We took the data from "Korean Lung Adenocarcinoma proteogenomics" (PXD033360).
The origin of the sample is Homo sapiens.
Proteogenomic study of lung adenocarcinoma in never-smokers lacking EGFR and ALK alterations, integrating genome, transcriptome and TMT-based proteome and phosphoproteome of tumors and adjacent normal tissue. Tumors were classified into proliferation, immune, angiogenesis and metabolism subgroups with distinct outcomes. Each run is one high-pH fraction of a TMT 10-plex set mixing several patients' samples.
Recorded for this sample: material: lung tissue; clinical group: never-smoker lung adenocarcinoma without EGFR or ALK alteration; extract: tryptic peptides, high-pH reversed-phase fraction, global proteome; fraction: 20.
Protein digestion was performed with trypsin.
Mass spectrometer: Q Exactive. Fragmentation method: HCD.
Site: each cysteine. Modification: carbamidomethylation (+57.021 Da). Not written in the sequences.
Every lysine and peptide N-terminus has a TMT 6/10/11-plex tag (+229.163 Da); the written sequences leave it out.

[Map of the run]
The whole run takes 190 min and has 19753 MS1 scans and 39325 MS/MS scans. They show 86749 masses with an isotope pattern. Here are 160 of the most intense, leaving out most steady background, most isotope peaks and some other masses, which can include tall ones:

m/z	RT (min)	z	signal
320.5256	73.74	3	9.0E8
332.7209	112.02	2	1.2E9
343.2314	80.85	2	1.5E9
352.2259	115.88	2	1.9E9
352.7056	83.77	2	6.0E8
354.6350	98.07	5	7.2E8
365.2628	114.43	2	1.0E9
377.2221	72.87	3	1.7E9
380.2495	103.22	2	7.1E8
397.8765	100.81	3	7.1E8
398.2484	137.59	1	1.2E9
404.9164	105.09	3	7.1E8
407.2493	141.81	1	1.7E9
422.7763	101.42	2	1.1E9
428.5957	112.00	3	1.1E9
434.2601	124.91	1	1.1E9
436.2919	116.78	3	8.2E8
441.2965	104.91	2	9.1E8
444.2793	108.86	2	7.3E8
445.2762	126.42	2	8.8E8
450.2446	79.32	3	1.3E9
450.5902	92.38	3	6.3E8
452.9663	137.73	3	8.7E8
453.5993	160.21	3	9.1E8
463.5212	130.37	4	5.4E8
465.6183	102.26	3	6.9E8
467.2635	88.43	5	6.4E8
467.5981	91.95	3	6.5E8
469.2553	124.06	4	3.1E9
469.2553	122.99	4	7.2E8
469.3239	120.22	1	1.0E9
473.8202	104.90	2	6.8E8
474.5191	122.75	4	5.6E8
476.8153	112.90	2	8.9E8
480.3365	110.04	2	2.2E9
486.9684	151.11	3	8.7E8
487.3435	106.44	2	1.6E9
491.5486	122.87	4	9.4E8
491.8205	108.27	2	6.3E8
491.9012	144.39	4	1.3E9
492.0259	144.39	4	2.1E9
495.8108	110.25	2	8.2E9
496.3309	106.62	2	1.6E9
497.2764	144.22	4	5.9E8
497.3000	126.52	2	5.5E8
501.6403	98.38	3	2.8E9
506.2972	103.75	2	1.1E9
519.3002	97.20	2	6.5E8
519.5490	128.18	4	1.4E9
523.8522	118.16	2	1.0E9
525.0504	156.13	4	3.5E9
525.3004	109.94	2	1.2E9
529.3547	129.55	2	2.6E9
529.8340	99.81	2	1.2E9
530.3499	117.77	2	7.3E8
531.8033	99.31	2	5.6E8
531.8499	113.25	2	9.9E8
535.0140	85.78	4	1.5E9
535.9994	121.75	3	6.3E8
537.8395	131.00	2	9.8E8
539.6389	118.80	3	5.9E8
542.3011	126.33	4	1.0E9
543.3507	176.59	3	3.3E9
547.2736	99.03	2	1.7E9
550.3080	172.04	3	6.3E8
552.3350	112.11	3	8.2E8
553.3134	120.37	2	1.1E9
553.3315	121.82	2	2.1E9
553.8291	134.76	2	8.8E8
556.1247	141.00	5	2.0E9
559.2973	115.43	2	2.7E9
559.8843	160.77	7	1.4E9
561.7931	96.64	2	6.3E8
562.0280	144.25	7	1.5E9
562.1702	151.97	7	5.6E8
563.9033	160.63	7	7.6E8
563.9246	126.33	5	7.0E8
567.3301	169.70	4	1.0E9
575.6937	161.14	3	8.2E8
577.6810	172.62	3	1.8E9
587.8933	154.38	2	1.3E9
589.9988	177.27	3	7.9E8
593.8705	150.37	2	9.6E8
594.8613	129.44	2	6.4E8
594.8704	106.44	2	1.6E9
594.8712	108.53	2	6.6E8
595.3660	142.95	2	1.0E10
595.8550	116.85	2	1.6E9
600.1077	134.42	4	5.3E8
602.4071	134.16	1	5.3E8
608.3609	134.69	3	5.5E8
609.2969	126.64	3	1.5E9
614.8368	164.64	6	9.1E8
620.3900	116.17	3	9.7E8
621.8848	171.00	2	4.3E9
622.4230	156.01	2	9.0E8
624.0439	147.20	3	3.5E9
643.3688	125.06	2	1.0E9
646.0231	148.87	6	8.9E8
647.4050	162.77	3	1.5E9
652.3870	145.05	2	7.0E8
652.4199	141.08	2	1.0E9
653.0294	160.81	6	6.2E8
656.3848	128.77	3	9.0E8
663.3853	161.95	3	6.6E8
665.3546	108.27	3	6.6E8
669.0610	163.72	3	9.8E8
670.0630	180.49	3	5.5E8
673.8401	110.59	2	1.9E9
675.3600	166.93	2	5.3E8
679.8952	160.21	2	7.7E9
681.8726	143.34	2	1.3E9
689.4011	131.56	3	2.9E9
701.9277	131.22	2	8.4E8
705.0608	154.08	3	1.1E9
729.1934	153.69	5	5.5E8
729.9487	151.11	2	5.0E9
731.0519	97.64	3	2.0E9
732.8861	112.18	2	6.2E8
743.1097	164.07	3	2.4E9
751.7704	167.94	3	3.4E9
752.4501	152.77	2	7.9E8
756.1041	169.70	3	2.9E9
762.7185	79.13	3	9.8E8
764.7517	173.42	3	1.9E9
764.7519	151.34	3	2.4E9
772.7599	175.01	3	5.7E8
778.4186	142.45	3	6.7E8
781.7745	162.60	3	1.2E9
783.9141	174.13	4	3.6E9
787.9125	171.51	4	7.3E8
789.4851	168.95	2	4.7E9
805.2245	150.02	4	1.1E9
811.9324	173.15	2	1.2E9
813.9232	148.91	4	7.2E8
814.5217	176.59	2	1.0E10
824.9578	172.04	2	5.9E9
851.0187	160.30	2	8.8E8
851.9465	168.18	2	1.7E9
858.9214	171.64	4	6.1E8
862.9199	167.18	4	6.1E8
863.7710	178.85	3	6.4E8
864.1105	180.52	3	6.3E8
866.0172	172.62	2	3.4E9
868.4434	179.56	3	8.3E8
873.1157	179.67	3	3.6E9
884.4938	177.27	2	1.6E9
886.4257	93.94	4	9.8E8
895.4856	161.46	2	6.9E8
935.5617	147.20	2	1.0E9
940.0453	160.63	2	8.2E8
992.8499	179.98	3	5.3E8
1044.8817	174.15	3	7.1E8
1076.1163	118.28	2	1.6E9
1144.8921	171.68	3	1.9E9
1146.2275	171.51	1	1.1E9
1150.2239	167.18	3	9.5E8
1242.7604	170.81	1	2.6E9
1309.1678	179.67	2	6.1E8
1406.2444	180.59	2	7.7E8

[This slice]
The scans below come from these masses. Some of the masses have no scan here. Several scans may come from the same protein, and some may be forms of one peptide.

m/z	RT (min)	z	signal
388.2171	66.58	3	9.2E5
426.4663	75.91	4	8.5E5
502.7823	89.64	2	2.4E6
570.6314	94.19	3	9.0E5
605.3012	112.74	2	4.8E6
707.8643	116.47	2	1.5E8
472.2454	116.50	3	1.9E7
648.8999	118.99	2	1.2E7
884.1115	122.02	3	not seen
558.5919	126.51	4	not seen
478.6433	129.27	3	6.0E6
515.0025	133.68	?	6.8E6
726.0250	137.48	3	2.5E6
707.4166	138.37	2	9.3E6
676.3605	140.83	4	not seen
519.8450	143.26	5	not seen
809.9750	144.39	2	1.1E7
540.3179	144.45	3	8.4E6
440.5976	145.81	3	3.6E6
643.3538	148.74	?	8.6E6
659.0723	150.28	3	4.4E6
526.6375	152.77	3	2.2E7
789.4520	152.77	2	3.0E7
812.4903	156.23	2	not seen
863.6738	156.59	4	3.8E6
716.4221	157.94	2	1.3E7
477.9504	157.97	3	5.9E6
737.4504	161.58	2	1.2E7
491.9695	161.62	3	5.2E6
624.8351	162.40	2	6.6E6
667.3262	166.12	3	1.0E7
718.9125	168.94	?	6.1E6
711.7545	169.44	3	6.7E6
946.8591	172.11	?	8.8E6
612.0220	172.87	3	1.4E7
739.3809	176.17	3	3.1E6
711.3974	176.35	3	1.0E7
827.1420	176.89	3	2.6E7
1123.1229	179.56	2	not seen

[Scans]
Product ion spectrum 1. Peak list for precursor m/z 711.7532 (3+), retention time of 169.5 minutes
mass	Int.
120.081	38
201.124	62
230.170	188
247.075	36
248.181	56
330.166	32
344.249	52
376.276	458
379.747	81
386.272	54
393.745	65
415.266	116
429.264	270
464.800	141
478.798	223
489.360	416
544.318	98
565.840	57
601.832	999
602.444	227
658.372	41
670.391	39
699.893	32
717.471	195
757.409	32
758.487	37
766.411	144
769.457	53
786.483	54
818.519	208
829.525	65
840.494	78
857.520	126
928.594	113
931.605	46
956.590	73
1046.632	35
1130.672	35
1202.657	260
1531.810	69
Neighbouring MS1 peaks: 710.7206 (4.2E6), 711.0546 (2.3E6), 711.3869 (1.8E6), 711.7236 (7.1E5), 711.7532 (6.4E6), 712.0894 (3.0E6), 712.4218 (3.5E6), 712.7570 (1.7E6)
Proposed peptides:
- RPFGVAVMDITDIIK | 0.99
From: Dedicator of cytokinesis protein 2 (DOCK2, Q92608)
Fragment matches: imm(F) 120.08, cleaved tag 230.17, int. MD 247.08, int. DIT 330.17, y(1) 376.28, b(1) 386.27, b(5) 2+ 393.75, b(6) 2+ 429.26, b(7) 2+ 478.80, y(2) 489.36, b(8) 2+ 544.32, b(9) 2+ 601.83, y(3) 602.44, b(10) 2+ 658.37, b(4)-NH3 670.39, b(11)-H2O 2+ 699.89, y(4) 717.47, b(12)-H2O 2+ 757.41, a(5) 758.49, b(12) 2+ 766.41, b(5)-NH3 769.46, b(5) 786.48, y(5) 818.52, a(6) 829.53, b(6)-NH3 840.49, b(6) 857.52, a(7) 928.59, y(6) 931.61, b(7) 956.59, y(7) 1046.63, b(9) 1202.66, b(12) 1531.81

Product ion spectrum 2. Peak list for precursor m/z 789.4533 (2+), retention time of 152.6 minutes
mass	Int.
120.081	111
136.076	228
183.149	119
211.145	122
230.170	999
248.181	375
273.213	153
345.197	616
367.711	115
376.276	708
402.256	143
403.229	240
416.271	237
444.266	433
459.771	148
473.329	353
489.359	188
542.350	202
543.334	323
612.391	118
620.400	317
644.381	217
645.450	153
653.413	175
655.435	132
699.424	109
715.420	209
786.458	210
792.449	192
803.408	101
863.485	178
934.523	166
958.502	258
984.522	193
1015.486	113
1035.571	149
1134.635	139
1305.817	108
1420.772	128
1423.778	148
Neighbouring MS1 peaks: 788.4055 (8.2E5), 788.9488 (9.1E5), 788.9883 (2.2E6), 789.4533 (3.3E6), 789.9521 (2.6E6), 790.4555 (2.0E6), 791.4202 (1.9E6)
Proposed peptides:
- DVVTAAGDMLK | 0.99
From: Prosaposin (PSAP, P07602)
Fragment matches: cleaved tag 230.17, b(1) 345.20, y(1) 376.28, a(2) 416.27, b(2) 444.27, y(2) 489.36, b(3) 543.33, y(3) 620.40, b(4) 644.38, b(5) 715.42, b(6) 786.46, y(5) 792.45, y(6) 863.49, y(7) 934.52, b(8) 958.50, y(8) 1035.57, y(9) 1134.64

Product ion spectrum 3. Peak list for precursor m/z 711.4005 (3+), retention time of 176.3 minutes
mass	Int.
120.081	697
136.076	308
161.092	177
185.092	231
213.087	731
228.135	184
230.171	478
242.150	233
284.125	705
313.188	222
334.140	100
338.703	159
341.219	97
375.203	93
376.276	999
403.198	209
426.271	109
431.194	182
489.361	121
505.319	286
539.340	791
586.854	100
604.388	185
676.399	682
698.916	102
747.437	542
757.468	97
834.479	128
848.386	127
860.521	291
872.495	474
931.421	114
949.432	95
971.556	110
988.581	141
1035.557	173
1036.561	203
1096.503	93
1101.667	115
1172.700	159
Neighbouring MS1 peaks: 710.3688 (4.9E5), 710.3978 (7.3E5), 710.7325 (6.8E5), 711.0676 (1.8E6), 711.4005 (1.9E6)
Proposed peptides:
- VLSLDDYFITEVEK picked at isotope +3 | 0.99
From: YLP motif-containing protein 1 (YLPM1, P49750)
Fragment matches: imm(F) 120.08, imm(Y) 136.08, cleaved tag 230.17, y(1) 376.28, y(2) 505.32, y(3) 604.39, b(5) 757.47, y(5) 834.48, b(6) 872.50, b(7) 1035.56, b(7) iso1 1036.56

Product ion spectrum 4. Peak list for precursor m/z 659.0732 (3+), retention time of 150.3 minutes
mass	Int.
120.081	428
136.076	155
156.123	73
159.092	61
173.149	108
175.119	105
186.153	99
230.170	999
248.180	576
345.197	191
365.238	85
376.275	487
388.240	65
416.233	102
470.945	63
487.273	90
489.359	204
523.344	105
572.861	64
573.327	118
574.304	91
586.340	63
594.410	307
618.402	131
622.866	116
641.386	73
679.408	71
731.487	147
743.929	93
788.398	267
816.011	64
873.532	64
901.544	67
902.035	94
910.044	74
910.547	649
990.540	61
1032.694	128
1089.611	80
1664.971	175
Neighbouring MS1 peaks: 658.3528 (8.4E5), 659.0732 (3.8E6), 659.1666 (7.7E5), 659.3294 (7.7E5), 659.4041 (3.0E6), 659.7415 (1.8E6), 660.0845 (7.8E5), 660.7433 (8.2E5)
Proposed peptides:
- DAASVDKVLELK | 0.99
From: Heterogeneous nuclear ribonucleoprotein D-like (HNRNPDL, O14979)
Fragment matches: cleaved tag 230.17, b(1) 345.20, y(1) 376.28, a(2) 388.24, b(2) 416.23, b(3) 487.27, y(2) 489.36, b(7) 2+ 573.33, b(4) 574.30, y(6) 2+ 594.41, y(3) 618.40, b(8) 2+ 622.87, b(9) 2+ 679.41, y(4) 731.49, b(10) 2+ 743.93, b(6) 788.40, y(11) 2+ 816.01

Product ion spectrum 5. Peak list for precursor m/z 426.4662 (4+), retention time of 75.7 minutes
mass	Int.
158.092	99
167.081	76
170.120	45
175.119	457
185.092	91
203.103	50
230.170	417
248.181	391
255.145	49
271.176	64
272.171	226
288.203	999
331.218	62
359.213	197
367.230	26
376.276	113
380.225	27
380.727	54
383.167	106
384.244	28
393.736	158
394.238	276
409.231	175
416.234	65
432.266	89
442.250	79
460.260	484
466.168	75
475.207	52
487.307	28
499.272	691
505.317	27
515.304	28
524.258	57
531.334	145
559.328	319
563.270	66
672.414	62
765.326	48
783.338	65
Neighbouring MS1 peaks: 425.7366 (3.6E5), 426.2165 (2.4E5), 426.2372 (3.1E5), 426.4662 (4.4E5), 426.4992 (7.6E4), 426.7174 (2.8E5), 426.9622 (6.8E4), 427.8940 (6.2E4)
Proposed peptides:
- ETVITM(ox)SGDDHPR | 0.90
From: Prolow-density lipoprotein receptor-related protein 1 (LRP1, Q07954)
Fragment matches: y(1)-NH3 158.09, y(1) 175.12, cleaved tag 230.17, y(2)-NH3 255.15, y(2) 272.17, a(1) 331.22, b(1) 359.21, y(7)-H2O 2+ 383.17, y(3) 409.23, a(2) 432.27, b(2)-H2O 442.25, b(2) 460.26, y(4) 524.26, a(3) 531.33, b(3) 559.33, b(4) 672.41, y(7)-H2O 765.33, y(7) 783.34

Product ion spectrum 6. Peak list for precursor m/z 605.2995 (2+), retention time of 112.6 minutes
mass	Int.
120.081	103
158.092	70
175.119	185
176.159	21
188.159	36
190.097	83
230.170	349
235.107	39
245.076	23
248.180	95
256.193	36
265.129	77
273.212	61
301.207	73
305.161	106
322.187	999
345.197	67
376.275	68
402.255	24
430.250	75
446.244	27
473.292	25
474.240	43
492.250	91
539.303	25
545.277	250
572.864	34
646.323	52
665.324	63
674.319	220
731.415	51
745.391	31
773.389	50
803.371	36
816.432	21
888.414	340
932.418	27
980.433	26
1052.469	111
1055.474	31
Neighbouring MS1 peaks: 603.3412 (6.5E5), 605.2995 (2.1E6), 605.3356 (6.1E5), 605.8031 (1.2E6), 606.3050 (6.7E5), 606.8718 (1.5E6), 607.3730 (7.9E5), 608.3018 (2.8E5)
Proposed peptides:
- AEDEVDFR | 0.99
From: A-kinase anchor protein 13 (AKAP13, Q12802)
Fragment matches: imm(F) 120.08, y(1)-NH3 158.09, y(1) 175.12, cleaved tag 230.17, int. ED 245.08, a(1) 273.21, b(1) 301.21, y(2)-NH3 305.16, y(2) 322.19, a(2) 402.26, b(2) 430.25, b(3) 545.28, a(4) 646.32, y(5) 665.32, b(4) 674.32, a(5) 745.39, b(5) 773.39, b(6) 888.41

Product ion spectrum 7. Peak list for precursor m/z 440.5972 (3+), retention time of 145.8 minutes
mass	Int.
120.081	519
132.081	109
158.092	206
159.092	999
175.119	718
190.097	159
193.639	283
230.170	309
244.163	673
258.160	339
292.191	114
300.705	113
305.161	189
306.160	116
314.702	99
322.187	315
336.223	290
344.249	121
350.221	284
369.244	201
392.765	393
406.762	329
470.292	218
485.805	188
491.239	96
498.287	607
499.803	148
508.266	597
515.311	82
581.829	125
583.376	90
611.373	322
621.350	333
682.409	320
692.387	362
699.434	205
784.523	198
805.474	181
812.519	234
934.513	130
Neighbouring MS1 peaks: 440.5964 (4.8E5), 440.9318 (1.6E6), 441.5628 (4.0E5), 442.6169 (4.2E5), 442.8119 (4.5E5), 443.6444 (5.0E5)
Proposed peptides:
- REIALWFR | 0.99
From: Nucleoside diphosphate kinase 3 (NME3, Q13232)
Fragment matches: imm(F) 120.08, y(1)-NH3 158.09, imm(W) 159.09, y(1) 175.12, b(1) 2+ 193.64, cleaved tag 230.17, b(2) 2+ 258.16, y(2)-NH3 305.16, b(3) 2+ 314.70, y(2) 322.19, b(4) 2+ 350.22, b(5) 2+ 406.76, y(3)-NH3 491.24, b(2)-NH3 498.29, b(6) 2+ 499.80, y(3) 508.27, b(2) 515.31, b(3)-NH3 611.37, y(4) 621.35, b(4)-NH3 682.41, y(5) 692.39, b(4) 699.43, a(5) 784.52, y(6) 805.47, b(5) 812.52, y(7) 934.51

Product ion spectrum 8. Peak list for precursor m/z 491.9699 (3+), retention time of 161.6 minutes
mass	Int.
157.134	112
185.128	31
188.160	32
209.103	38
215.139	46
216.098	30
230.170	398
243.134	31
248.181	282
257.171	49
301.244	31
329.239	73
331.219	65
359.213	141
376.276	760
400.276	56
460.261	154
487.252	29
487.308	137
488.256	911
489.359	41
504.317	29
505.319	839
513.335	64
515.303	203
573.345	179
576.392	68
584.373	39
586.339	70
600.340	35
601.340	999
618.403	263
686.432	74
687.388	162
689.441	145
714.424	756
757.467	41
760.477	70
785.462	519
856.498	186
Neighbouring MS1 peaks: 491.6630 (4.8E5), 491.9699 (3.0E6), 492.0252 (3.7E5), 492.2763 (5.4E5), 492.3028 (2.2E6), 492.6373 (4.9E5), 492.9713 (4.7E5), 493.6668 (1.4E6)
Proposed peptides:
- Q(deam)EILAALEK | 0.99
From: Prosaposin (PSAP, P07602)
Fragment matches: int. LA-CO 157.13, int. LA 185.13, int. EI-CO 215.14, cleaved tag 230.17, int. EI 243.13, a(1) 331.22, b(1) 359.21, y(1) 376.28, a(2) 460.26, y(2)-H2O 487.31, b(2) 488.26, y(2) 505.32, a(3) 573.35, b(3) 601.34, y(3) 618.40, a(4) 686.43, y(4) 689.44, b(4) 714.42, a(5) 757.47, y(5) 760.48, b(5) 785.46, b(6) 856.50

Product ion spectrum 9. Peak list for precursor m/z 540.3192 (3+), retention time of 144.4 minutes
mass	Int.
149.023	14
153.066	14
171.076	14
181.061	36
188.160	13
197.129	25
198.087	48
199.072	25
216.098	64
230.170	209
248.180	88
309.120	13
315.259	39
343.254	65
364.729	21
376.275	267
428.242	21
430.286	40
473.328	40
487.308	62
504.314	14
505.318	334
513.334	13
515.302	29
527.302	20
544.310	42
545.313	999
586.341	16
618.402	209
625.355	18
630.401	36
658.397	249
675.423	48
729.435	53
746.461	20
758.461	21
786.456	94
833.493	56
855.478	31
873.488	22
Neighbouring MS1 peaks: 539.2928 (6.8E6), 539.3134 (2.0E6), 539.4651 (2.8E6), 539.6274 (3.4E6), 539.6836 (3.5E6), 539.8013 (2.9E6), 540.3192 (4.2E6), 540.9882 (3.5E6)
Proposed peptides:
- ISDIQSQLEK | 0.99
From: ATP-dependent RNA helicase DDX18 (DDX18, Q9NVP1)
Fragment matches: int. QS-H2O 198.09, int. QS 216.10, cleaved tag 230.17, a(1) 315.26, b(1) 343.25, y(4)-H2O 2+ 364.73, y(1) 376.28, b(2) 430.29, y(2)-H2O 487.31, y(2) 505.32, b(3)-H2O 527.30, b(3) 545.31, y(3) 618.40, a(4) 630.40, b(4) 658.40, y(4)-NH3 729.44, y(4) 746.46, a(5) 758.46, b(5) 786.46, y(5) 833.49, b(6)-H2O 855.48, b(6) 873.49

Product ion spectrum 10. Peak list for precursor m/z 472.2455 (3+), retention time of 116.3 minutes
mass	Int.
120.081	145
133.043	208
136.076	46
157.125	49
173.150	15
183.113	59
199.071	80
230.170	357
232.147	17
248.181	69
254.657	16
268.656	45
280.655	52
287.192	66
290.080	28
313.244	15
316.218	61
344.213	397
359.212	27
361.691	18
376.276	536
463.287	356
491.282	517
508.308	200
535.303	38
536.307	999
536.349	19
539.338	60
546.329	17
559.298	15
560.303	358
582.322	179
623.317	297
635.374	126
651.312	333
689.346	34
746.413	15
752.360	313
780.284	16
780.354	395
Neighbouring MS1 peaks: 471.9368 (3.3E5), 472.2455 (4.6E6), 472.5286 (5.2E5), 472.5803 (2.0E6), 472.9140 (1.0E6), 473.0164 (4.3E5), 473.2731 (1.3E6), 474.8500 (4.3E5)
Proposed peptides:
- GGFCEVCK | 0.99
From: Prosaposin (PSAP, P07602)
Fragment matches: imm(F) 120.08, imm(C(cam)) 133.04, cleaved tag 230.17, y(2) 2+ 268.66, b(1) 287.19, int. CE 290.08, a(2) 316.22, b(2) 344.21, y(1) 376.28, a(3) 463.29, b(3) 491.28, y(2) 536.31, a(4) 623.32, y(3) 635.37, b(4) 651.31, y(4)-H2O 746.41, a(5) 752.36, b(5) 780.35

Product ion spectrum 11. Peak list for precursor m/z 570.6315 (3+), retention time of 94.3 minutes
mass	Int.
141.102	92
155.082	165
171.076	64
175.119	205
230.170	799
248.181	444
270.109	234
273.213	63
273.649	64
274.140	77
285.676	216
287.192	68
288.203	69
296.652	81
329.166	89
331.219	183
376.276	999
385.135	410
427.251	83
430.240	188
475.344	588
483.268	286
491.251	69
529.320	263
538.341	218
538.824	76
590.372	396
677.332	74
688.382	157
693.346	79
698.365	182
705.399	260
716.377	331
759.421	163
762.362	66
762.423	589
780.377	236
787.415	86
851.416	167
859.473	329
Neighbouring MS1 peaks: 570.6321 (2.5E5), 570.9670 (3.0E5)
Proposed peptides:
- M(ox)NTTSAPGDDVK | 0.99
From: Dedicator of cytokinesis protein 2 (DOCK2, Q92608)
Fragment matches: int. PG 155.08, cleaved tag 230.17, int. PGD 270.11, y(1) 376.28, int. PGDD 385.14, b(2)-CH4SO 427.25, y(6) 2+ 430.24, y(2) 475.34, b(2) 491.25, y(3) 590.37, b(4) 693.35, y(4) 705.40, b(5)-CH4SO 716.38, b(5)-H2O 762.36, y(5) 762.42, b(5) 780.38, b(6)-CH4SO 787.42, b(6) 851.42, y(6) 859.47

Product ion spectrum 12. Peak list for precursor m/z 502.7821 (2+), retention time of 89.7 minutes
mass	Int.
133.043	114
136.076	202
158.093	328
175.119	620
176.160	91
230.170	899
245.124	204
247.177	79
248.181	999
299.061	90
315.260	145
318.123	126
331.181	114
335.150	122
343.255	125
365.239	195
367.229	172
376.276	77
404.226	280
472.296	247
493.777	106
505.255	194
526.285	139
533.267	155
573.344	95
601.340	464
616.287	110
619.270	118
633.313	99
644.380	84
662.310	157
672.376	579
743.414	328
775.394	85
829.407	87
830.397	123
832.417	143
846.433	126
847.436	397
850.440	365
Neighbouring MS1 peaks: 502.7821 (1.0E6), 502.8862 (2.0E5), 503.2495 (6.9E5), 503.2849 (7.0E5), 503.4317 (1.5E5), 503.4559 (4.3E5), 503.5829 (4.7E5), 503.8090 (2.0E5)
Proposed peptides:
- LEEAASR | 0.50
- IEEAASR | 0.50
From: A-kinase anchor protein 13 (AKAP13, Q12802) (or a close relative)
Fragment matches (top candidate): y(1)-NH3 158.09, y(1) 175.12, cleaved tag 230.17, y(2)-NH3 245.12, a(1) 315.26, b(1) 343.26, y(4) 404.23, b(2) 472.30, parent-H2O 2+ 493.78, y(5) 533.27, a(3) 573.34, b(3) 601.34, a(4) 644.38, y(6) 662.31, b(4) 672.38, b(5) 743.41

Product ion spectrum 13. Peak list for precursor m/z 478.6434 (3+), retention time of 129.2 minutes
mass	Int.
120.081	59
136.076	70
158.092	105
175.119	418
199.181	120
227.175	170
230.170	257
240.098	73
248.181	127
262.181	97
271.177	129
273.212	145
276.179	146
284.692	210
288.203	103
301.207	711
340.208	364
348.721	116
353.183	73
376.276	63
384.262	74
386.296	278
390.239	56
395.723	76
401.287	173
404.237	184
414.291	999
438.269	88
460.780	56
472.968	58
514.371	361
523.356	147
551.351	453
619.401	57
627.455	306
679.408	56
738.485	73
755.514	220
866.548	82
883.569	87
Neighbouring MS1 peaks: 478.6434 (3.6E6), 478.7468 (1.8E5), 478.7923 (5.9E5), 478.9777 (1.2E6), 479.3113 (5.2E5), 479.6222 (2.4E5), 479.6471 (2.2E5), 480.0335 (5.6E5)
Proposed peptides:
- AIHQQILLLR | 0.99
From: TBC1 domain family member 4 (TBC1D4, O60343)
Fragment matches: y(1)-NH3 158.09, y(1) 175.12, int. IL-CO 199.18, int. IL 227.18, cleaved tag 230.17, y(2)-NH3 271.18, a(1) 273.21, b(3) 2+ 276.18, y(2) 288.20, b(1) 301.21, b(4) 2+ 340.21, y(3)-NH3 384.26, a(2) 386.30, b(5)-NH3 2+ 395.72, y(3) 401.29, b(5) 2+ 404.24, b(2) 414.29, b(6) 2+ 460.78, parent-NH3 3+ 472.97, y(4) 514.37, a(3) 523.36, b(3) 551.35, y(5) 627.46, b(4) 679.41, y(6)-NH3 738.49, y(6) 755.51, y(7)-NH3 866.55, y(7) 883.57

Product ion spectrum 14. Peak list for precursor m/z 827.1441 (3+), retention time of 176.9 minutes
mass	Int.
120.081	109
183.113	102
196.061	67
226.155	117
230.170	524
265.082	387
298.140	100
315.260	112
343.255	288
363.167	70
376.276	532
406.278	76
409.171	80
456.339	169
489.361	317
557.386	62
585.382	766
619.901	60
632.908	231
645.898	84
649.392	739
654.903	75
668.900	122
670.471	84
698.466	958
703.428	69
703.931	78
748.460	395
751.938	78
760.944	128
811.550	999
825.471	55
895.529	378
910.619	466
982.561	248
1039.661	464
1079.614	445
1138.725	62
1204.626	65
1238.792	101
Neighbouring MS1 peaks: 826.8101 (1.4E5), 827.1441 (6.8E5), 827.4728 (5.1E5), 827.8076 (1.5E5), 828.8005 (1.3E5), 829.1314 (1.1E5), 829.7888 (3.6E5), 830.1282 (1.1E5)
Proposed peptides:
- LIEILVEVM(ox)DPSFVCLK | 0.90
From: Prosaposin (PSAP, P07602)
Fragment matches: imm(F) 120.08, cleaved tag 230.17, a(1) 315.26, b(1) 343.26, y(1) 376.28, b(2) 456.34, y(2) 489.36, a(3) 557.39, b(3) 585.38, y(3) 649.39, a(4) 670.47, b(4) 698.47, y(4) 748.46, b(5) 811.55, y(5) 895.53, b(6) 910.62, y(6) 982.56, b(7) 1039.66, y(7) 1079.61, b(8) 1138.73

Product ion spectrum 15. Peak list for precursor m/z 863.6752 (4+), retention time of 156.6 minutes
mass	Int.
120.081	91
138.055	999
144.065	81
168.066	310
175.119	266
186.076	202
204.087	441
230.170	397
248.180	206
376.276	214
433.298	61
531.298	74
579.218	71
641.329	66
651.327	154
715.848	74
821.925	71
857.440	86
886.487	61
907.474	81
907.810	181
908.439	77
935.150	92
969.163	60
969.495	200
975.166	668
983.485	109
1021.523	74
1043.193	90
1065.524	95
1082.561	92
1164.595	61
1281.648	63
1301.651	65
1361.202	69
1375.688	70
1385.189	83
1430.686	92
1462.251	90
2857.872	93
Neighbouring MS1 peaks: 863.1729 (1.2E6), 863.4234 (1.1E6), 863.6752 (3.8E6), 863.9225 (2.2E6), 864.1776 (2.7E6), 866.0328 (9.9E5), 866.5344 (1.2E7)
Proposed peptides:
- TN(HexNAc2Hex2)STFVQALVEHVKEECDR picked at isotope +1 | 0.90
From: Prosaposin (PSAP, P07602)
Fragment matches: imm(F) 120.08, HexNAc fragment 138.06, HexNAc fragment 144.07, HexNAc-2H2O 168.07, y(1) 175.12, HexNAc-H2O 186.08, HexNAc 204.09, cleaved tag 230.17, y(4) 579.22, y(8) 2+ 651.33, y(9) 2+ 715.85, y(11) 2+ 821.93, y(12) 2+ 857.44, Y0 3+ 907.47, Y0 3+ iso1 907.81, Y1 3+ 975.17, y(6) 1065.52, y(7) 1164.60, y(8) 1301.65, y(9) 1430.69, Y1 2+ 1462.25

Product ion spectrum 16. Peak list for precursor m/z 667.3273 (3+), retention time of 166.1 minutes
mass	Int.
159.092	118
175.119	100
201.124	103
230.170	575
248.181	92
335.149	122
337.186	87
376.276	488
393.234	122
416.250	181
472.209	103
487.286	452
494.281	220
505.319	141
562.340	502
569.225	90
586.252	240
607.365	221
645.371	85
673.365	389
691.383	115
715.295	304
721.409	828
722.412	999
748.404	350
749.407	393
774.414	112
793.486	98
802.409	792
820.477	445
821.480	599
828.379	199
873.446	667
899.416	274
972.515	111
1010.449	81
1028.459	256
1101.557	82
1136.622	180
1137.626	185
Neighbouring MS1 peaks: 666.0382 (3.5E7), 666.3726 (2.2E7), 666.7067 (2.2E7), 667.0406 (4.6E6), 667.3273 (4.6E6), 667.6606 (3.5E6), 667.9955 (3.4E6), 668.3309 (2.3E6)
Proposed peptides:
- WAWEAVEALENHCR | 0.99
From: Mannosyl-oligosaccharide 1,2-alpha-mannosidase IA (MAN1A1, P33908)
Fragment matches: imm(W) 159.09, y(1) 175.12, cleaved tag 230.17, y(2) 335.15, b(1) 416.25, y(3) 472.21, b(2) 487.29, y(4)-NH3 569.23, y(4) 586.25, a(3) 645.37, b(3) 673.37, y(5) 715.30, a(4) 774.41, b(4) 802.41, y(6) 828.38, b(5) 873.45, y(7) 899.42, b(6) 972.52, y(8)-H2O 1010.45, y(8) 1028.46, b(7) 1101.56
Probable co-eluting peptide: YTLNVLSDLGEGEK, charge 3, m/z 666.04; its peaks: y(1) 376.28, b(2) 494.28, y(2) 505.32, y(3) 562.34, b(3) 607.37, y(4) 691.38, b(4) 721.41, y(5) 748.40, b(5) 820.48

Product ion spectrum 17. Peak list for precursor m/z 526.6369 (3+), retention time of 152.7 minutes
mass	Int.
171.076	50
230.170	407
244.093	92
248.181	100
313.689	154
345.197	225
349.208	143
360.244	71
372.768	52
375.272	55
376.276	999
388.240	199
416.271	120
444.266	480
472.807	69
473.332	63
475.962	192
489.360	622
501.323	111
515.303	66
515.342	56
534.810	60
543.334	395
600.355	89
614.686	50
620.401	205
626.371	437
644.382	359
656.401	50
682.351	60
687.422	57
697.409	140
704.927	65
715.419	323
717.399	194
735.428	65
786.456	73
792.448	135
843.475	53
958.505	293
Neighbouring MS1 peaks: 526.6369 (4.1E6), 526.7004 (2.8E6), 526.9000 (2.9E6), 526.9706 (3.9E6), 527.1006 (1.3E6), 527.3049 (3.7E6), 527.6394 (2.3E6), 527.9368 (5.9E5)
Same neutral mass as scan 2, in a different charge state and at about the same time. Shared peaks include scan 2's b(4), b(5), b(6), b(8), y(1), y(2), y(3) and y(5).
Proposed peptides:
- DVVTAAGDMLK | 0.99
From: Prosaposin (PSAP, P07602)
Fragment matches: cleaved tag 230.17, int. AGD 244.09, b(1) 345.20, y(1) 376.28, a(2) 416.27, b(2) 444.27, y(2) 489.36, a(3) 515.34, b(3) 543.33, y(3) 620.40, b(4)-H2O 626.37, b(4) 644.38, a(5) 687.42, b(5)-H2O 697.41, b(5) 715.42, y(4) 735.43, b(6) 786.46, y(5) 792.45, b(7) 843.48, b(8) 958.51

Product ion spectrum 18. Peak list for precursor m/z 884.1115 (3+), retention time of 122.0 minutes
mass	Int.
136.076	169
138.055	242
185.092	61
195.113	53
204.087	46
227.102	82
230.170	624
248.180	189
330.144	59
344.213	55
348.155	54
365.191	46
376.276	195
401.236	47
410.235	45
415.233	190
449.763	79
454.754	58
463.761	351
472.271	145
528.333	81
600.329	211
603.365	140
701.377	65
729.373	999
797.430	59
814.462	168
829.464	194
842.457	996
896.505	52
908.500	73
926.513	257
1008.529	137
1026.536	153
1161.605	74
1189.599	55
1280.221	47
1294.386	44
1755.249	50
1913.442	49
Proposed peptides:
- NQQEIPSYLNDEPPEGSM(ox)K | 0.90
From: Transmembrane protein 263 (TMEM263, Q8WUH6)
Fragment matches: imm(Y) 136.08, int. PS 185.09, int. PP 195.11, int. EP 227.10, cleaved tag 230.17, int. PSY-H2O 330.14, b(1) 344.21, int. PSY 348.16, y(1) 376.28, b(2) 472.27, b(3) 600.33, y(4)-CH4SO 603.37, a(4) 701.38, b(4) 729.37, a(5) 814.46, y(6)-CH4SO 829.46, b(5) 842.46, y(7)-CH4SO 926.51, b(7)-H2O 1008.53, b(7) 1026.54, a(8) 1161.61, b(8) 1189.60

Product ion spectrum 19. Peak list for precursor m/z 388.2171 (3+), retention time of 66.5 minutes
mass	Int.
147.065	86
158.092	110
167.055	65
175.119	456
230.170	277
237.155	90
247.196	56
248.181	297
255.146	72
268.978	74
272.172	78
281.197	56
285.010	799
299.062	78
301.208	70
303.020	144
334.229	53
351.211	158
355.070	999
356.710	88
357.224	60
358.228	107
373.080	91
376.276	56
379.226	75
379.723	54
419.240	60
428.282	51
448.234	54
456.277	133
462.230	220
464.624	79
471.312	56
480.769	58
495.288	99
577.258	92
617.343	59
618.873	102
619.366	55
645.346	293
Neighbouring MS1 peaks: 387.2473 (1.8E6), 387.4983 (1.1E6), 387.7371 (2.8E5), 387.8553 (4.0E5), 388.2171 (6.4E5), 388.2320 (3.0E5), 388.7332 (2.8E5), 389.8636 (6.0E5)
Proposed peptides:
- SRLDGTER | 0.99
From: Prolow-density lipoprotein receptor-related protein 1 (LRP1, Q07954)
Fragment matches: y(1)-NH3 158.09, y(1) 175.12, cleaved tag 230.17, b(2) 2+ 237.16, b(4) 2+ 351.21, b(5) 2+ 379.72, b(2)-NH3 456.28, y(4) 462.23, y(5) 577.26

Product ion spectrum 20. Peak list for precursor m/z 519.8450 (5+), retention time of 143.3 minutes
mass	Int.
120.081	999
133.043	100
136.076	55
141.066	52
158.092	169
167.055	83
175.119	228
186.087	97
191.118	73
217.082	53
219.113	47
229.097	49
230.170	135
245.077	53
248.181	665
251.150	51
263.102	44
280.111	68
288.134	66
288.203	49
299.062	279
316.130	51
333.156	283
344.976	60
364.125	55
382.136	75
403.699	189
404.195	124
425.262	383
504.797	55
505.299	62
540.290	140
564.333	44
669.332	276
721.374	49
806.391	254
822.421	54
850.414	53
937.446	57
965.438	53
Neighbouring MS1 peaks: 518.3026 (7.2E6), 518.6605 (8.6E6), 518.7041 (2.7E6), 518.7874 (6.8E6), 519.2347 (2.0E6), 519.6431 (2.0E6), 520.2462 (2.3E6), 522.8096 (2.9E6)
Proposed peptides:
- NAFACFDEEASGFIHEDHLR picked at isotope +1 | 0.90
From: Myosin regulatory light polypeptide 9 (MYL9, P24844)
Fragment matches: imm(F) 120.08, imm(C(cam)) 133.04, y(1)-NH3 158.09, y(1) 175.12, int. AF-CO 191.12, int. DE-CO 217.08, int. AF 219.11, cleaved tag 230.17, int. DE 245.08, int. IH 251.15, int. FD 263.10, y(2) 288.20, int. HED-H2O 364.13, int. HED 382.14, y(6) 2+ 403.70, y(3) 425.26, y(4) 540.29, y(5) 669.33, y(6) 806.39

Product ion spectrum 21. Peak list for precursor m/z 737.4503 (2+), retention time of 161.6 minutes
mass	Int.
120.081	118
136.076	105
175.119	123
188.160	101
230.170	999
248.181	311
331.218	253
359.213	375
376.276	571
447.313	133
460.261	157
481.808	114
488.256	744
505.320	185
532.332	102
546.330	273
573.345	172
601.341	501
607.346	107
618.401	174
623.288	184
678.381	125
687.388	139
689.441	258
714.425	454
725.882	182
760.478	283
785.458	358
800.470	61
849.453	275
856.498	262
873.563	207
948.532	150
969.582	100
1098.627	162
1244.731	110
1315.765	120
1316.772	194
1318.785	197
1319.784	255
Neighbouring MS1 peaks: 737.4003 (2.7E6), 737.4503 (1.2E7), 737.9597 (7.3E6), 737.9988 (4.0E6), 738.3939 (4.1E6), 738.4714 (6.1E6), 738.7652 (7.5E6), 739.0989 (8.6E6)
Same neutral mass as scan 8, at another charge and at about the same time. The peaks in common include scan 8's b(4), b(5), b(6), y(1), y(2), y(3), y(4) and y(5).
Proposed peptides:
- Q(deam)EILAALEK | 0.99
From: Prosaposin (PSAP, P07602)
Fragment matches: cleaved tag 230.17, a(1) 331.22, b(1) 359.21, y(1) 376.28, a(2) 460.26, b(2) 488.26, y(2) 505.32, a(3) 573.35, b(3) 601.34, y(3) 618.40, y(4) 689.44, b(4) 714.43, y(5) 760.48, b(5) 785.46, b(6) 856.50, y(6) 873.56, b(7) 969.58, b(8) 1098.63

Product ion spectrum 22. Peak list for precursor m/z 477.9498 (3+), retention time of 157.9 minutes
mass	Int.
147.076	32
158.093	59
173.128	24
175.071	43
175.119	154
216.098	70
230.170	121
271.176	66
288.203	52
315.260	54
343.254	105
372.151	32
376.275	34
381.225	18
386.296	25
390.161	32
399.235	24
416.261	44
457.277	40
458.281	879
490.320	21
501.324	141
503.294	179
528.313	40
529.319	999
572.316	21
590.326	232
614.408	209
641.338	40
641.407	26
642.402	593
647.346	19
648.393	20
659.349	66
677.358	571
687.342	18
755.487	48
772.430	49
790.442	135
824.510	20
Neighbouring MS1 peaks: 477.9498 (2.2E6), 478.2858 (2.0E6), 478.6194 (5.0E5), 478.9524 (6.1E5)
Proposed peptides:
- IDALLSSSQIR | 0.99
From: Spermatogenesis-defective protein 39 homolog (VIPAS39, Q9H9C1)
Fragment matches: int. SS-CO 147.08, y(1)-NH3 158.09, int. SS 175.07, y(1) 175.12, int. SQ 216.10, cleaved tag 230.17, y(2)-NH3 271.18, y(2) 288.20, a(1) 315.26, b(1) 343.25, int. SSSQ 390.16, y(3)-NH3 399.24, y(3) 416.26, b(2) 458.28, a(3) 501.32, y(4) 503.29, b(3) 529.32, y(5)-H2O 572.32, y(5) 590.33, a(4) 614.41, b(4) 642.40, y(6)-H2O 659.35, y(6) 677.36, b(5) 755.49, y(7)-H2O 772.43, y(7) 790.44, b(6)-H2O 824.51

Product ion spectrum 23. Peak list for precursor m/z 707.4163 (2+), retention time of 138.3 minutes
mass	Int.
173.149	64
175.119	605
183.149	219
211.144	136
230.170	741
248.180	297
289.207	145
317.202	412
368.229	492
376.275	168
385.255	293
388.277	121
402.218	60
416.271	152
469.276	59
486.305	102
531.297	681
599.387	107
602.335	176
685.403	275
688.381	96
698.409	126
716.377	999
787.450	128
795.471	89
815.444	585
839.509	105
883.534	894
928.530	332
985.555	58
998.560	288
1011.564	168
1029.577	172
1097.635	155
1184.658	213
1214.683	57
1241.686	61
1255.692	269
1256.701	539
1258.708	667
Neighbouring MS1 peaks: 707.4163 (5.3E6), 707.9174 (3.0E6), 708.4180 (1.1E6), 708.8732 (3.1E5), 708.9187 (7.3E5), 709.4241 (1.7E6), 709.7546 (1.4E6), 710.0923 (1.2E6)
Proposed peptides:
- SVDANVLTPIR | 0.99
From: Podocan (PODN, Q7Z5L7)
Fragment matches: y(1) 175.12, int. PI-CO 183.15, int. PI 211.14, cleaved tag 230.17, a(1) 289.21, b(1) 317.20, y(3)-NH3 368.23, y(3) 385.26, a(2) 388.28, b(2) 416.27, y(4)-NH3 469.28, y(4) 486.31, b(3) 531.30, y(5) 599.39, b(4) 602.34, a(5) 688.38, parent-H2O 2+ 698.41, b(5) 716.38, a(6) 787.45, y(7)-NH3 795.47, b(6) 815.44, y(8) 883.53, b(7) 928.53, y(9) 998.56, b(8)-H2O 1011.56, b(8) 1029.58, y(10) 1097.64

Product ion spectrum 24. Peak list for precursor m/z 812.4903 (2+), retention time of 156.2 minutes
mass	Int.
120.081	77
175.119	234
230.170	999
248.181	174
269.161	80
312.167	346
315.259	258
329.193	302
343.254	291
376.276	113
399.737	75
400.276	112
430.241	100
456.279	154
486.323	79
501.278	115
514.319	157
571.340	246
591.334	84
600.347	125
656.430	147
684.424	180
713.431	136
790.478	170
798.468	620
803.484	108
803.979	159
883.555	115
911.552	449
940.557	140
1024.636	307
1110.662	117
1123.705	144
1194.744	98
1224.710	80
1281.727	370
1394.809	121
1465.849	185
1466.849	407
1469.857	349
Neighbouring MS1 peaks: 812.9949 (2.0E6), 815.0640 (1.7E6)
Proposed peptides:
- LGNGINIIVATPGR | 0.99
From: ATP-dependent RNA helicase DDX18 (DDX18, Q9NVP1)
Fragment matches: y(1) 175.12, cleaved tag 230.17, y(3)-NH3 312.17, a(1) 315.26, y(3) 329.19, b(1) 343.25, b(2) 400.28, y(4) 430.24, a(3) 486.32, y(5) 501.28, b(3) 514.32, b(4) 571.34, y(6) 600.35, a(5) 656.43, b(5) 684.42, y(7) 713.43, b(6) 798.47, parent-H2O 2+ 803.48, parent-NH3 2+ 803.98, a(7) 883.56, b(7) 911.55, y(9) 940.56, b(8) 1024.64, y(11) 1110.66, b(9) 1123.71, b(10) 1194.74, y(12) 1224.71, y(13) 1281.73

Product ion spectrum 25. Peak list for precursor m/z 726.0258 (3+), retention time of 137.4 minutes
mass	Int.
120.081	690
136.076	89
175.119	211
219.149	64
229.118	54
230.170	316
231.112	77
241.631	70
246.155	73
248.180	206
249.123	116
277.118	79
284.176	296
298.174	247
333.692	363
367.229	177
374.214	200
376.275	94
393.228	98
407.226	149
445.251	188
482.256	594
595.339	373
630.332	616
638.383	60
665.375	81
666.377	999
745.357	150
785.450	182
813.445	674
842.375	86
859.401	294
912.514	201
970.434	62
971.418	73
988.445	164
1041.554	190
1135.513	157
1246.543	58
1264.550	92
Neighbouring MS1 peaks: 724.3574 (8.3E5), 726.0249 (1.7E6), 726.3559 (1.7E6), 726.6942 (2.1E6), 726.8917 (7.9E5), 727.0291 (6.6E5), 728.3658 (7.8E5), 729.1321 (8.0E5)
Proposed peptides:
- HDIAFVEFENDGQAGAAR | 0.99
From: U2 small nuclear ribonucleoprotein B'' (SNRPB2, P08579)
Fragment matches: imm(F) 120.08, y(1) 175.12, int. DI 229.12, cleaved tag 230.17, b(2) 2+ 241.63, y(2) 246.16, int. EF-CO 249.12, int. EF 277.12, b(3) 2+ 298.17, b(4) 2+ 333.69, b(1) 367.23, y(4) 374.21, b(5) 2+ 407.23, y(5) 445.25, b(2) 482.26, b(3) 595.34, y(7) 630.33, a(4) 638.38, b(4) 666.38, y(8) 745.36, a(5) 785.45, b(5) 813.45, y(9)-NH3 842.38, y(9) 859.40, b(6) 912.51, y(10)-H2O 970.43, y(10)-NH3 971.42, y(10) 988.45, b(7) 1041.55, y(11) 1135.51, y(12)-H2O 1246.54, y(12) 1264.55

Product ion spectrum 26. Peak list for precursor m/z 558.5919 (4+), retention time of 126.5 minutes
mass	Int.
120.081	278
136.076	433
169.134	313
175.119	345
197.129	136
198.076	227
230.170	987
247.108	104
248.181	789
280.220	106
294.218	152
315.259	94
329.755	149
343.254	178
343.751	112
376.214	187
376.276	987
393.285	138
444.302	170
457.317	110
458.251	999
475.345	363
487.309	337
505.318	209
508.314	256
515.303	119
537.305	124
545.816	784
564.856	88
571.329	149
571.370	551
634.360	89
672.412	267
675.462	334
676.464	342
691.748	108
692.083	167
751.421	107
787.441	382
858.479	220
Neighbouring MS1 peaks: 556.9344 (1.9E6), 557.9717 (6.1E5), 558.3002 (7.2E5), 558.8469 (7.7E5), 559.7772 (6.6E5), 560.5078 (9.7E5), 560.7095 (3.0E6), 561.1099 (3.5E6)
Proposed peptides:
- KVVQLDVRDNMVK | 0.99
From: Apoptosis-inducing factor 1, mitochondrial (AIFM1, O95831)
Fragment matches: cleaved tag 230.17, b(1) 2+ 294.22, b(2) 2+ 343.75, y(1) 376.28, b(3) 2+ 393.29, b(4) 2+ 457.32, y(2) 475.35, y(7)-NH3 2+ 537.31, y(7) 2+ 545.82, b(6) 2+ 571.37

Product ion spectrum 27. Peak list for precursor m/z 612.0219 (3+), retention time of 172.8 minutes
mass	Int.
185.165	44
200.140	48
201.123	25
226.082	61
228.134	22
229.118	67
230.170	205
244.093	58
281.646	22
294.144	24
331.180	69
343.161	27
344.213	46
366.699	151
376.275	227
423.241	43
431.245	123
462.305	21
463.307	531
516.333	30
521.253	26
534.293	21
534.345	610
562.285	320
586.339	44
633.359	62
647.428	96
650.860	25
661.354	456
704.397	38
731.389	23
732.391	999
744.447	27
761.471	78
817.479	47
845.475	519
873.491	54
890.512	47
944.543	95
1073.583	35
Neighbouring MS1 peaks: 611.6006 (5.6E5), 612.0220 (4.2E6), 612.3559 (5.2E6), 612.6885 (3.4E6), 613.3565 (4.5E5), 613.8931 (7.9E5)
Proposed peptides:
- NSMVALVENLASK | 0.99
From: Unconventional myosin-Ig (MYO1G, B0I1T2)
Fragment matches: int. NL-CO 200.14, int. VE-CO 201.12, int. EN-H2O 226.08, int. NL 228.13, int. VE 229.12, cleaved tag 230.17, int. EN 244.09, int. VEN 343.16, b(1) 344.21, y(1) 376.28, b(2) 431.25, y(2) 463.31, y(3)-H2O 516.33, a(3) 534.29, y(3) 534.35, b(3) 562.29, a(4) 633.36, y(4) 647.43, b(4) 661.35, a(5) 704.40, b(5) 732.39, y(5)-NH3 744.45, y(5) 761.47, a(6) 817.48, b(6) 845.48, y(6)-NH3 873.49, y(6) 890.51, b(7) 944.54, b(8) 1073.58

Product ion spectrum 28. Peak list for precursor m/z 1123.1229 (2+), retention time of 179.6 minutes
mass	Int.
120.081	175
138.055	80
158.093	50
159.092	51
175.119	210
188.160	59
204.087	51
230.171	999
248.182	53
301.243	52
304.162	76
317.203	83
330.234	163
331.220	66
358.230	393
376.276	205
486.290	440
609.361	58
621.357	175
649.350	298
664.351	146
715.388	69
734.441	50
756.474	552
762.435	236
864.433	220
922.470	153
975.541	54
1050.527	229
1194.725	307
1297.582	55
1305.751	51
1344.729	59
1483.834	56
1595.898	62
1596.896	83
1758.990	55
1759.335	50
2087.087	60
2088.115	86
Proposed peptides:
- QQYLCQPLLDAVLANIR picked at isotope +1 | 0.99
From: Mediator of RNA polymerase II transcription subunit 15 (MED15, Q96RN5)
Fragment matches: y(1)-NH3 158.09, y(1) 175.12, cleaved tag 230.17, a(1) 330.23, b(1) 358.23, b(2) 486.29, int. PLLDAV 609.36, a(3) 621.36, b(3) 649.35, a(4) 734.44, y(7) 756.47, b(4) 762.44, b(5) 922.47, b(6) 1050.53, y(11) 1194.73, y(12)-NH3 1305.75, y(14) 1595.90, y(14) iso1 1596.90

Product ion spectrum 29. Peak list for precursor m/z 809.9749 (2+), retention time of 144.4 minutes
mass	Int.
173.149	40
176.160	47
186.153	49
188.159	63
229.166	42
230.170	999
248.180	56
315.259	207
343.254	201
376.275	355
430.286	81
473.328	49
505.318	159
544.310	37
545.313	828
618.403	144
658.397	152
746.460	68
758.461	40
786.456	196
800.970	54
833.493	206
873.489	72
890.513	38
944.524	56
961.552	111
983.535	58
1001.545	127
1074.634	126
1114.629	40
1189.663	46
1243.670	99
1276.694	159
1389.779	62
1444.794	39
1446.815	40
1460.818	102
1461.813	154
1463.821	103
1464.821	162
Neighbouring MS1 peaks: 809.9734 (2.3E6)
The same neutral mass as scan 9, in a different charge state and at about the same time. Recurring here: scan 9's b(4), b(5), b(6), y(1), y(2), y(3), y(4) and y(5).
Proposed peptides:
- ISDIQSQLEK | 0.99
From: ATP-dependent RNA helicase DDX18 (DDX18, Q9NVP1)
Fragment matches: cleaved tag 230.17, a(1) 315.26, b(1) 343.25, y(1) 376.28, b(2) 430.29, y(2) 505.32, b(3) 545.31, y(3) 618.40, b(4) 658.40, y(4) 746.46, a(5) 758.46, b(5) 786.46, parent-H2O 2+ 800.97, y(5) 833.49, b(6) 873.49, y(6)-NH3 944.52, y(6) 961.55, b(7)-H2O 983.54, b(7) 1001.55, y(7) 1074.63, b(8) 1114.63, y(8) 1189.66, b(9) 1243.67, y(9) 1276.69

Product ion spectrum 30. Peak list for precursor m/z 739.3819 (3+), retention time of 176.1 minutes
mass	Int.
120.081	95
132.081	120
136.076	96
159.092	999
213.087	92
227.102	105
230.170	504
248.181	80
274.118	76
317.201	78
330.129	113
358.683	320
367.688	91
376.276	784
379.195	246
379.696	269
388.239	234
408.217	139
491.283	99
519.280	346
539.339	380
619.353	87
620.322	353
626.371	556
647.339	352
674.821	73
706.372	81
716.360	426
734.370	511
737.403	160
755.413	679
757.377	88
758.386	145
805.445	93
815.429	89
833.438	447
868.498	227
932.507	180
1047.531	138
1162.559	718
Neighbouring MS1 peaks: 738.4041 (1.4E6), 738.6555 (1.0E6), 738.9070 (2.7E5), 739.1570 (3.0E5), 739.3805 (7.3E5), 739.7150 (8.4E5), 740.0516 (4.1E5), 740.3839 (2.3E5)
Proposed peptides:
- SAMQSVVDDWIESYK | 0.99
From: Cohesin subunit SA-1 (STAG1, Q8WVM7) (or a close relative)
Fragment matches: imm(Y) 136.08, imm(W) 159.09, cleaved tag 230.17, b(1) 317.20, int. VDD 330.13, y(1) 376.28, b(2) 388.24, a(3) 491.28, b(3) 519.28, y(2) 539.34, y(3) 626.37, b(4) 647.34, a(5) 706.37, b(5)-H2O 716.36, b(5) 734.37, y(4)-H2O 737.40, y(4) 755.41, a(6) 805.45, b(6)-H2O 815.43, b(6) 833.44, y(5) 868.50, b(7) 932.51, b(8) 1047.53, b(9) 1162.56

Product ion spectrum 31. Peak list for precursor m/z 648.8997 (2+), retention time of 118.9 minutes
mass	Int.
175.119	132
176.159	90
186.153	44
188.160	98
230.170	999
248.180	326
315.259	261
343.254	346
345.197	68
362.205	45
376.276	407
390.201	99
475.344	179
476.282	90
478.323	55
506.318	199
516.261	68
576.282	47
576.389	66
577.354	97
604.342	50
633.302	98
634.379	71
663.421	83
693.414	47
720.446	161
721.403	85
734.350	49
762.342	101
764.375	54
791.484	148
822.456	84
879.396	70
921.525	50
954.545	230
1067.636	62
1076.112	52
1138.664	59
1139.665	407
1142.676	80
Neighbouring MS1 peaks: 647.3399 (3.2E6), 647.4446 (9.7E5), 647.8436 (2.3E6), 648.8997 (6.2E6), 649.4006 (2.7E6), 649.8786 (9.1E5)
Proposed peptides:
- LYAGSTVK | 0.99
From: Thioredoxin reductase 1, cytoplasmic (TXNRD1, Q16881)
Fragment matches: cleaved tag 230.17, a(1) 315.26, b(1) 343.25, y(1) 376.28, y(2) 475.34, a(2) 478.32, b(2) 506.32, y(3) 576.39, b(3) 577.35, b(4) 634.38, y(4) 663.42, a(5) 693.41, y(5) 720.45, b(5) 721.40, y(6) 791.48, b(6) 822.46, b(7) 921.53, y(7) 954.55

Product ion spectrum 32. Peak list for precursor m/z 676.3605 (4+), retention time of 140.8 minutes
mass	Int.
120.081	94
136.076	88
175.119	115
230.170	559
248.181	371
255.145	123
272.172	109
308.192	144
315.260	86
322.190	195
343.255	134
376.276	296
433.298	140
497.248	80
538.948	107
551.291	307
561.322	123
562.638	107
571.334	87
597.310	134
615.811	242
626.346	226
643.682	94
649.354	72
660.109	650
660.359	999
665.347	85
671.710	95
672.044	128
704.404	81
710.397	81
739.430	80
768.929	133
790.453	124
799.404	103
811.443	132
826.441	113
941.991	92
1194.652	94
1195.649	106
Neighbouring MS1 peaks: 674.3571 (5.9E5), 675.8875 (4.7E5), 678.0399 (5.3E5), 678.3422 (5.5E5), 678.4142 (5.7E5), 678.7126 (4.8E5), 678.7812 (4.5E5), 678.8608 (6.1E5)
Proposed peptides:
- RAGELTEDEVERVITIM(ox)QNPR picked at isotope +1 | 0.90
From: Small ribosomal subunit protein uS13 (RPS18, P62269)
Fragment matches: y(1) 175.12, cleaved tag 230.17, y(2)-NH3 255.15, y(2) 272.17, b(4) 2+ 322.19, y(4)-NH3 497.25, b(12) 3+ 538.95, b(8) 2+ 551.29, y(5)-CH4SO 597.31, b(9) 2+ 615.81, b(4)-NH3 626.35, parent-CH4SO 4+ 660.11, parent-CH4SO 4+ iso1 660.36, b(10) 2+ 665.35, y(6)-CH4SO 710.40, b(5)-NH3 739.43, b(12)-NH3 2+ 799.40, y(7)-CH4SO 811.44

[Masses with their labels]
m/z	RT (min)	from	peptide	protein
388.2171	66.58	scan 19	SRLDGTER	LRP1
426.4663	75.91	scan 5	ETVITM(ox)SGDDHPR	LRP1
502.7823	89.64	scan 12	LEEAASR (I or L uncertain)	AKAP13 (or a close relative)
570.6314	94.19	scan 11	M(ox)NTTSAPGDDVK	DOCK2
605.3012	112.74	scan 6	AEDEVDFR	AKAP13
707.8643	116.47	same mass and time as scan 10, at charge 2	GGFCEVCK	PSAP
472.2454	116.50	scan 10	GGFCEVCK	PSAP
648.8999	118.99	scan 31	LYAGSTVK	TXNRD1
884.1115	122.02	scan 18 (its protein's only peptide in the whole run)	NQQEIPSYLNDEPPEGSM(ox)K	TMEM263 (rests on one peptide)
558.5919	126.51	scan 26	KVVQLDVRDNMVK	AIFM1
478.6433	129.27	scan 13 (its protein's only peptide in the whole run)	AIHQQILLLR	TBC1D4 (rests on one peptide)
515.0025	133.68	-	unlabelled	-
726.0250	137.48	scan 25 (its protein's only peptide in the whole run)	HDIAFVEFENDGQAGAAR	SNRPB2 (rests on one peptide)
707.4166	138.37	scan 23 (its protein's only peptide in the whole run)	SVDANVLTPIR	PODN (rests on one peptide)
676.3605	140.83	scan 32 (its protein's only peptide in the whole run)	RAGELTEDEVERVITIM(ox)QNPR picked at isotope +1	RPS18 (rests on one peptide)
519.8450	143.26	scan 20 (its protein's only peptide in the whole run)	NAFACFDEEASGFIHEDHLR picked at isotope +1	MYL9 (rests on one peptide)
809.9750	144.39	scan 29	ISDIQSQLEK	DDX18
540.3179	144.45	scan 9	ISDIQSQLEK	DDX18
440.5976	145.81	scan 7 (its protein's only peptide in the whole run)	REIALWFR	NME3 (rests on one peptide)
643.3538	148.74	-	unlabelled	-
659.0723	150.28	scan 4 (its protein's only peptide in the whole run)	DAASVDKVLELK	HNRNPDL (rests on one peptide)
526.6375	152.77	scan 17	DVVTAAGDMLK	PSAP
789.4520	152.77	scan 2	DVVTAAGDMLK	PSAP
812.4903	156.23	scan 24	LGNGINIIVATPGR	DDX18
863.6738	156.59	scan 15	TN(HexNAc2Hex2)STFVQALVEHVKEECDR picked at isotope +1	PSAP
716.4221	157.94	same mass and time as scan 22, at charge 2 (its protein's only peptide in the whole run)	IDALLSSSQIR	VIPAS39 (rests on one peptide)
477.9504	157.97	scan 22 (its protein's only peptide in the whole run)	IDALLSSSQIR	VIPAS39 (rests on one peptide)
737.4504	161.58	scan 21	Q(deam)EILAALEK	PSAP
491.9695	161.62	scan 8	Q(deam)EILAALEK	PSAP
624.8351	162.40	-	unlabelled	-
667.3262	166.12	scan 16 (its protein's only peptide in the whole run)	WAWEAVEALENHCR	MAN1A1 (rests on one peptide)
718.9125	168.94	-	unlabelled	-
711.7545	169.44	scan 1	RPFGVAVMDITDIIK	DOCK2
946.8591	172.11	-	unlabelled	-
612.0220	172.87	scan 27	NSMVALVENLASK	MYO1G
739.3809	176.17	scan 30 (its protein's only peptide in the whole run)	SAMQSVVDDWIESYK	STAG1 (or a close relative) (rests on one peptide)
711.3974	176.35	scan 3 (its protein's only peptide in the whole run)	VLSLDDYFITEVEK picked at isotope +3	YLPM1 (rests on one peptide)
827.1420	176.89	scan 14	LIEILVEVM(ox)DPSFVCLK	PSAP
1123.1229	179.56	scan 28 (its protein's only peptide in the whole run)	QQYLCQPLLDAVLANIR picked at isotope +1	MED15 (rests on one peptide)

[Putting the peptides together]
- Scans 1 and 11: 2 peptides of Dedicator of cytokinesis protein 2 (DOCK2, Q92608). These scans cover residues 321-335 and 1388-1399 of its 1830 residues.
- Scans 2, 8, 10, 14, 15, 17 and 21: 5 peptides of Prosaposin (PSAP, P07602). These scans cover residues 68-78, 214-232, 406-413, 430-438 and 462-478 of its 524 residues.
- Scans 5 and 19: 2 peptides of Prolow-density lipoprotein receptor-related protein 1 (LRP1, Q07954). These scans cover residues 2036-2043 and 2323-2335 of its 4544 residues.
- Scans 6 and 12: 2 peptides of A-kinase anchor protein 13 (AKAP13, Q12802). These scans cover residues 1248-1254 and 1353-1360 of its 2813 residues. 1 of the peptides could also come from a close relative.
- Scans 9, 24 and 29: 2 peptides of ATP-dependent RNA helicase DDX18 (DDX18, Q9NVP1). These scans cover residues 298-311 and 558-567 of its 670 residues.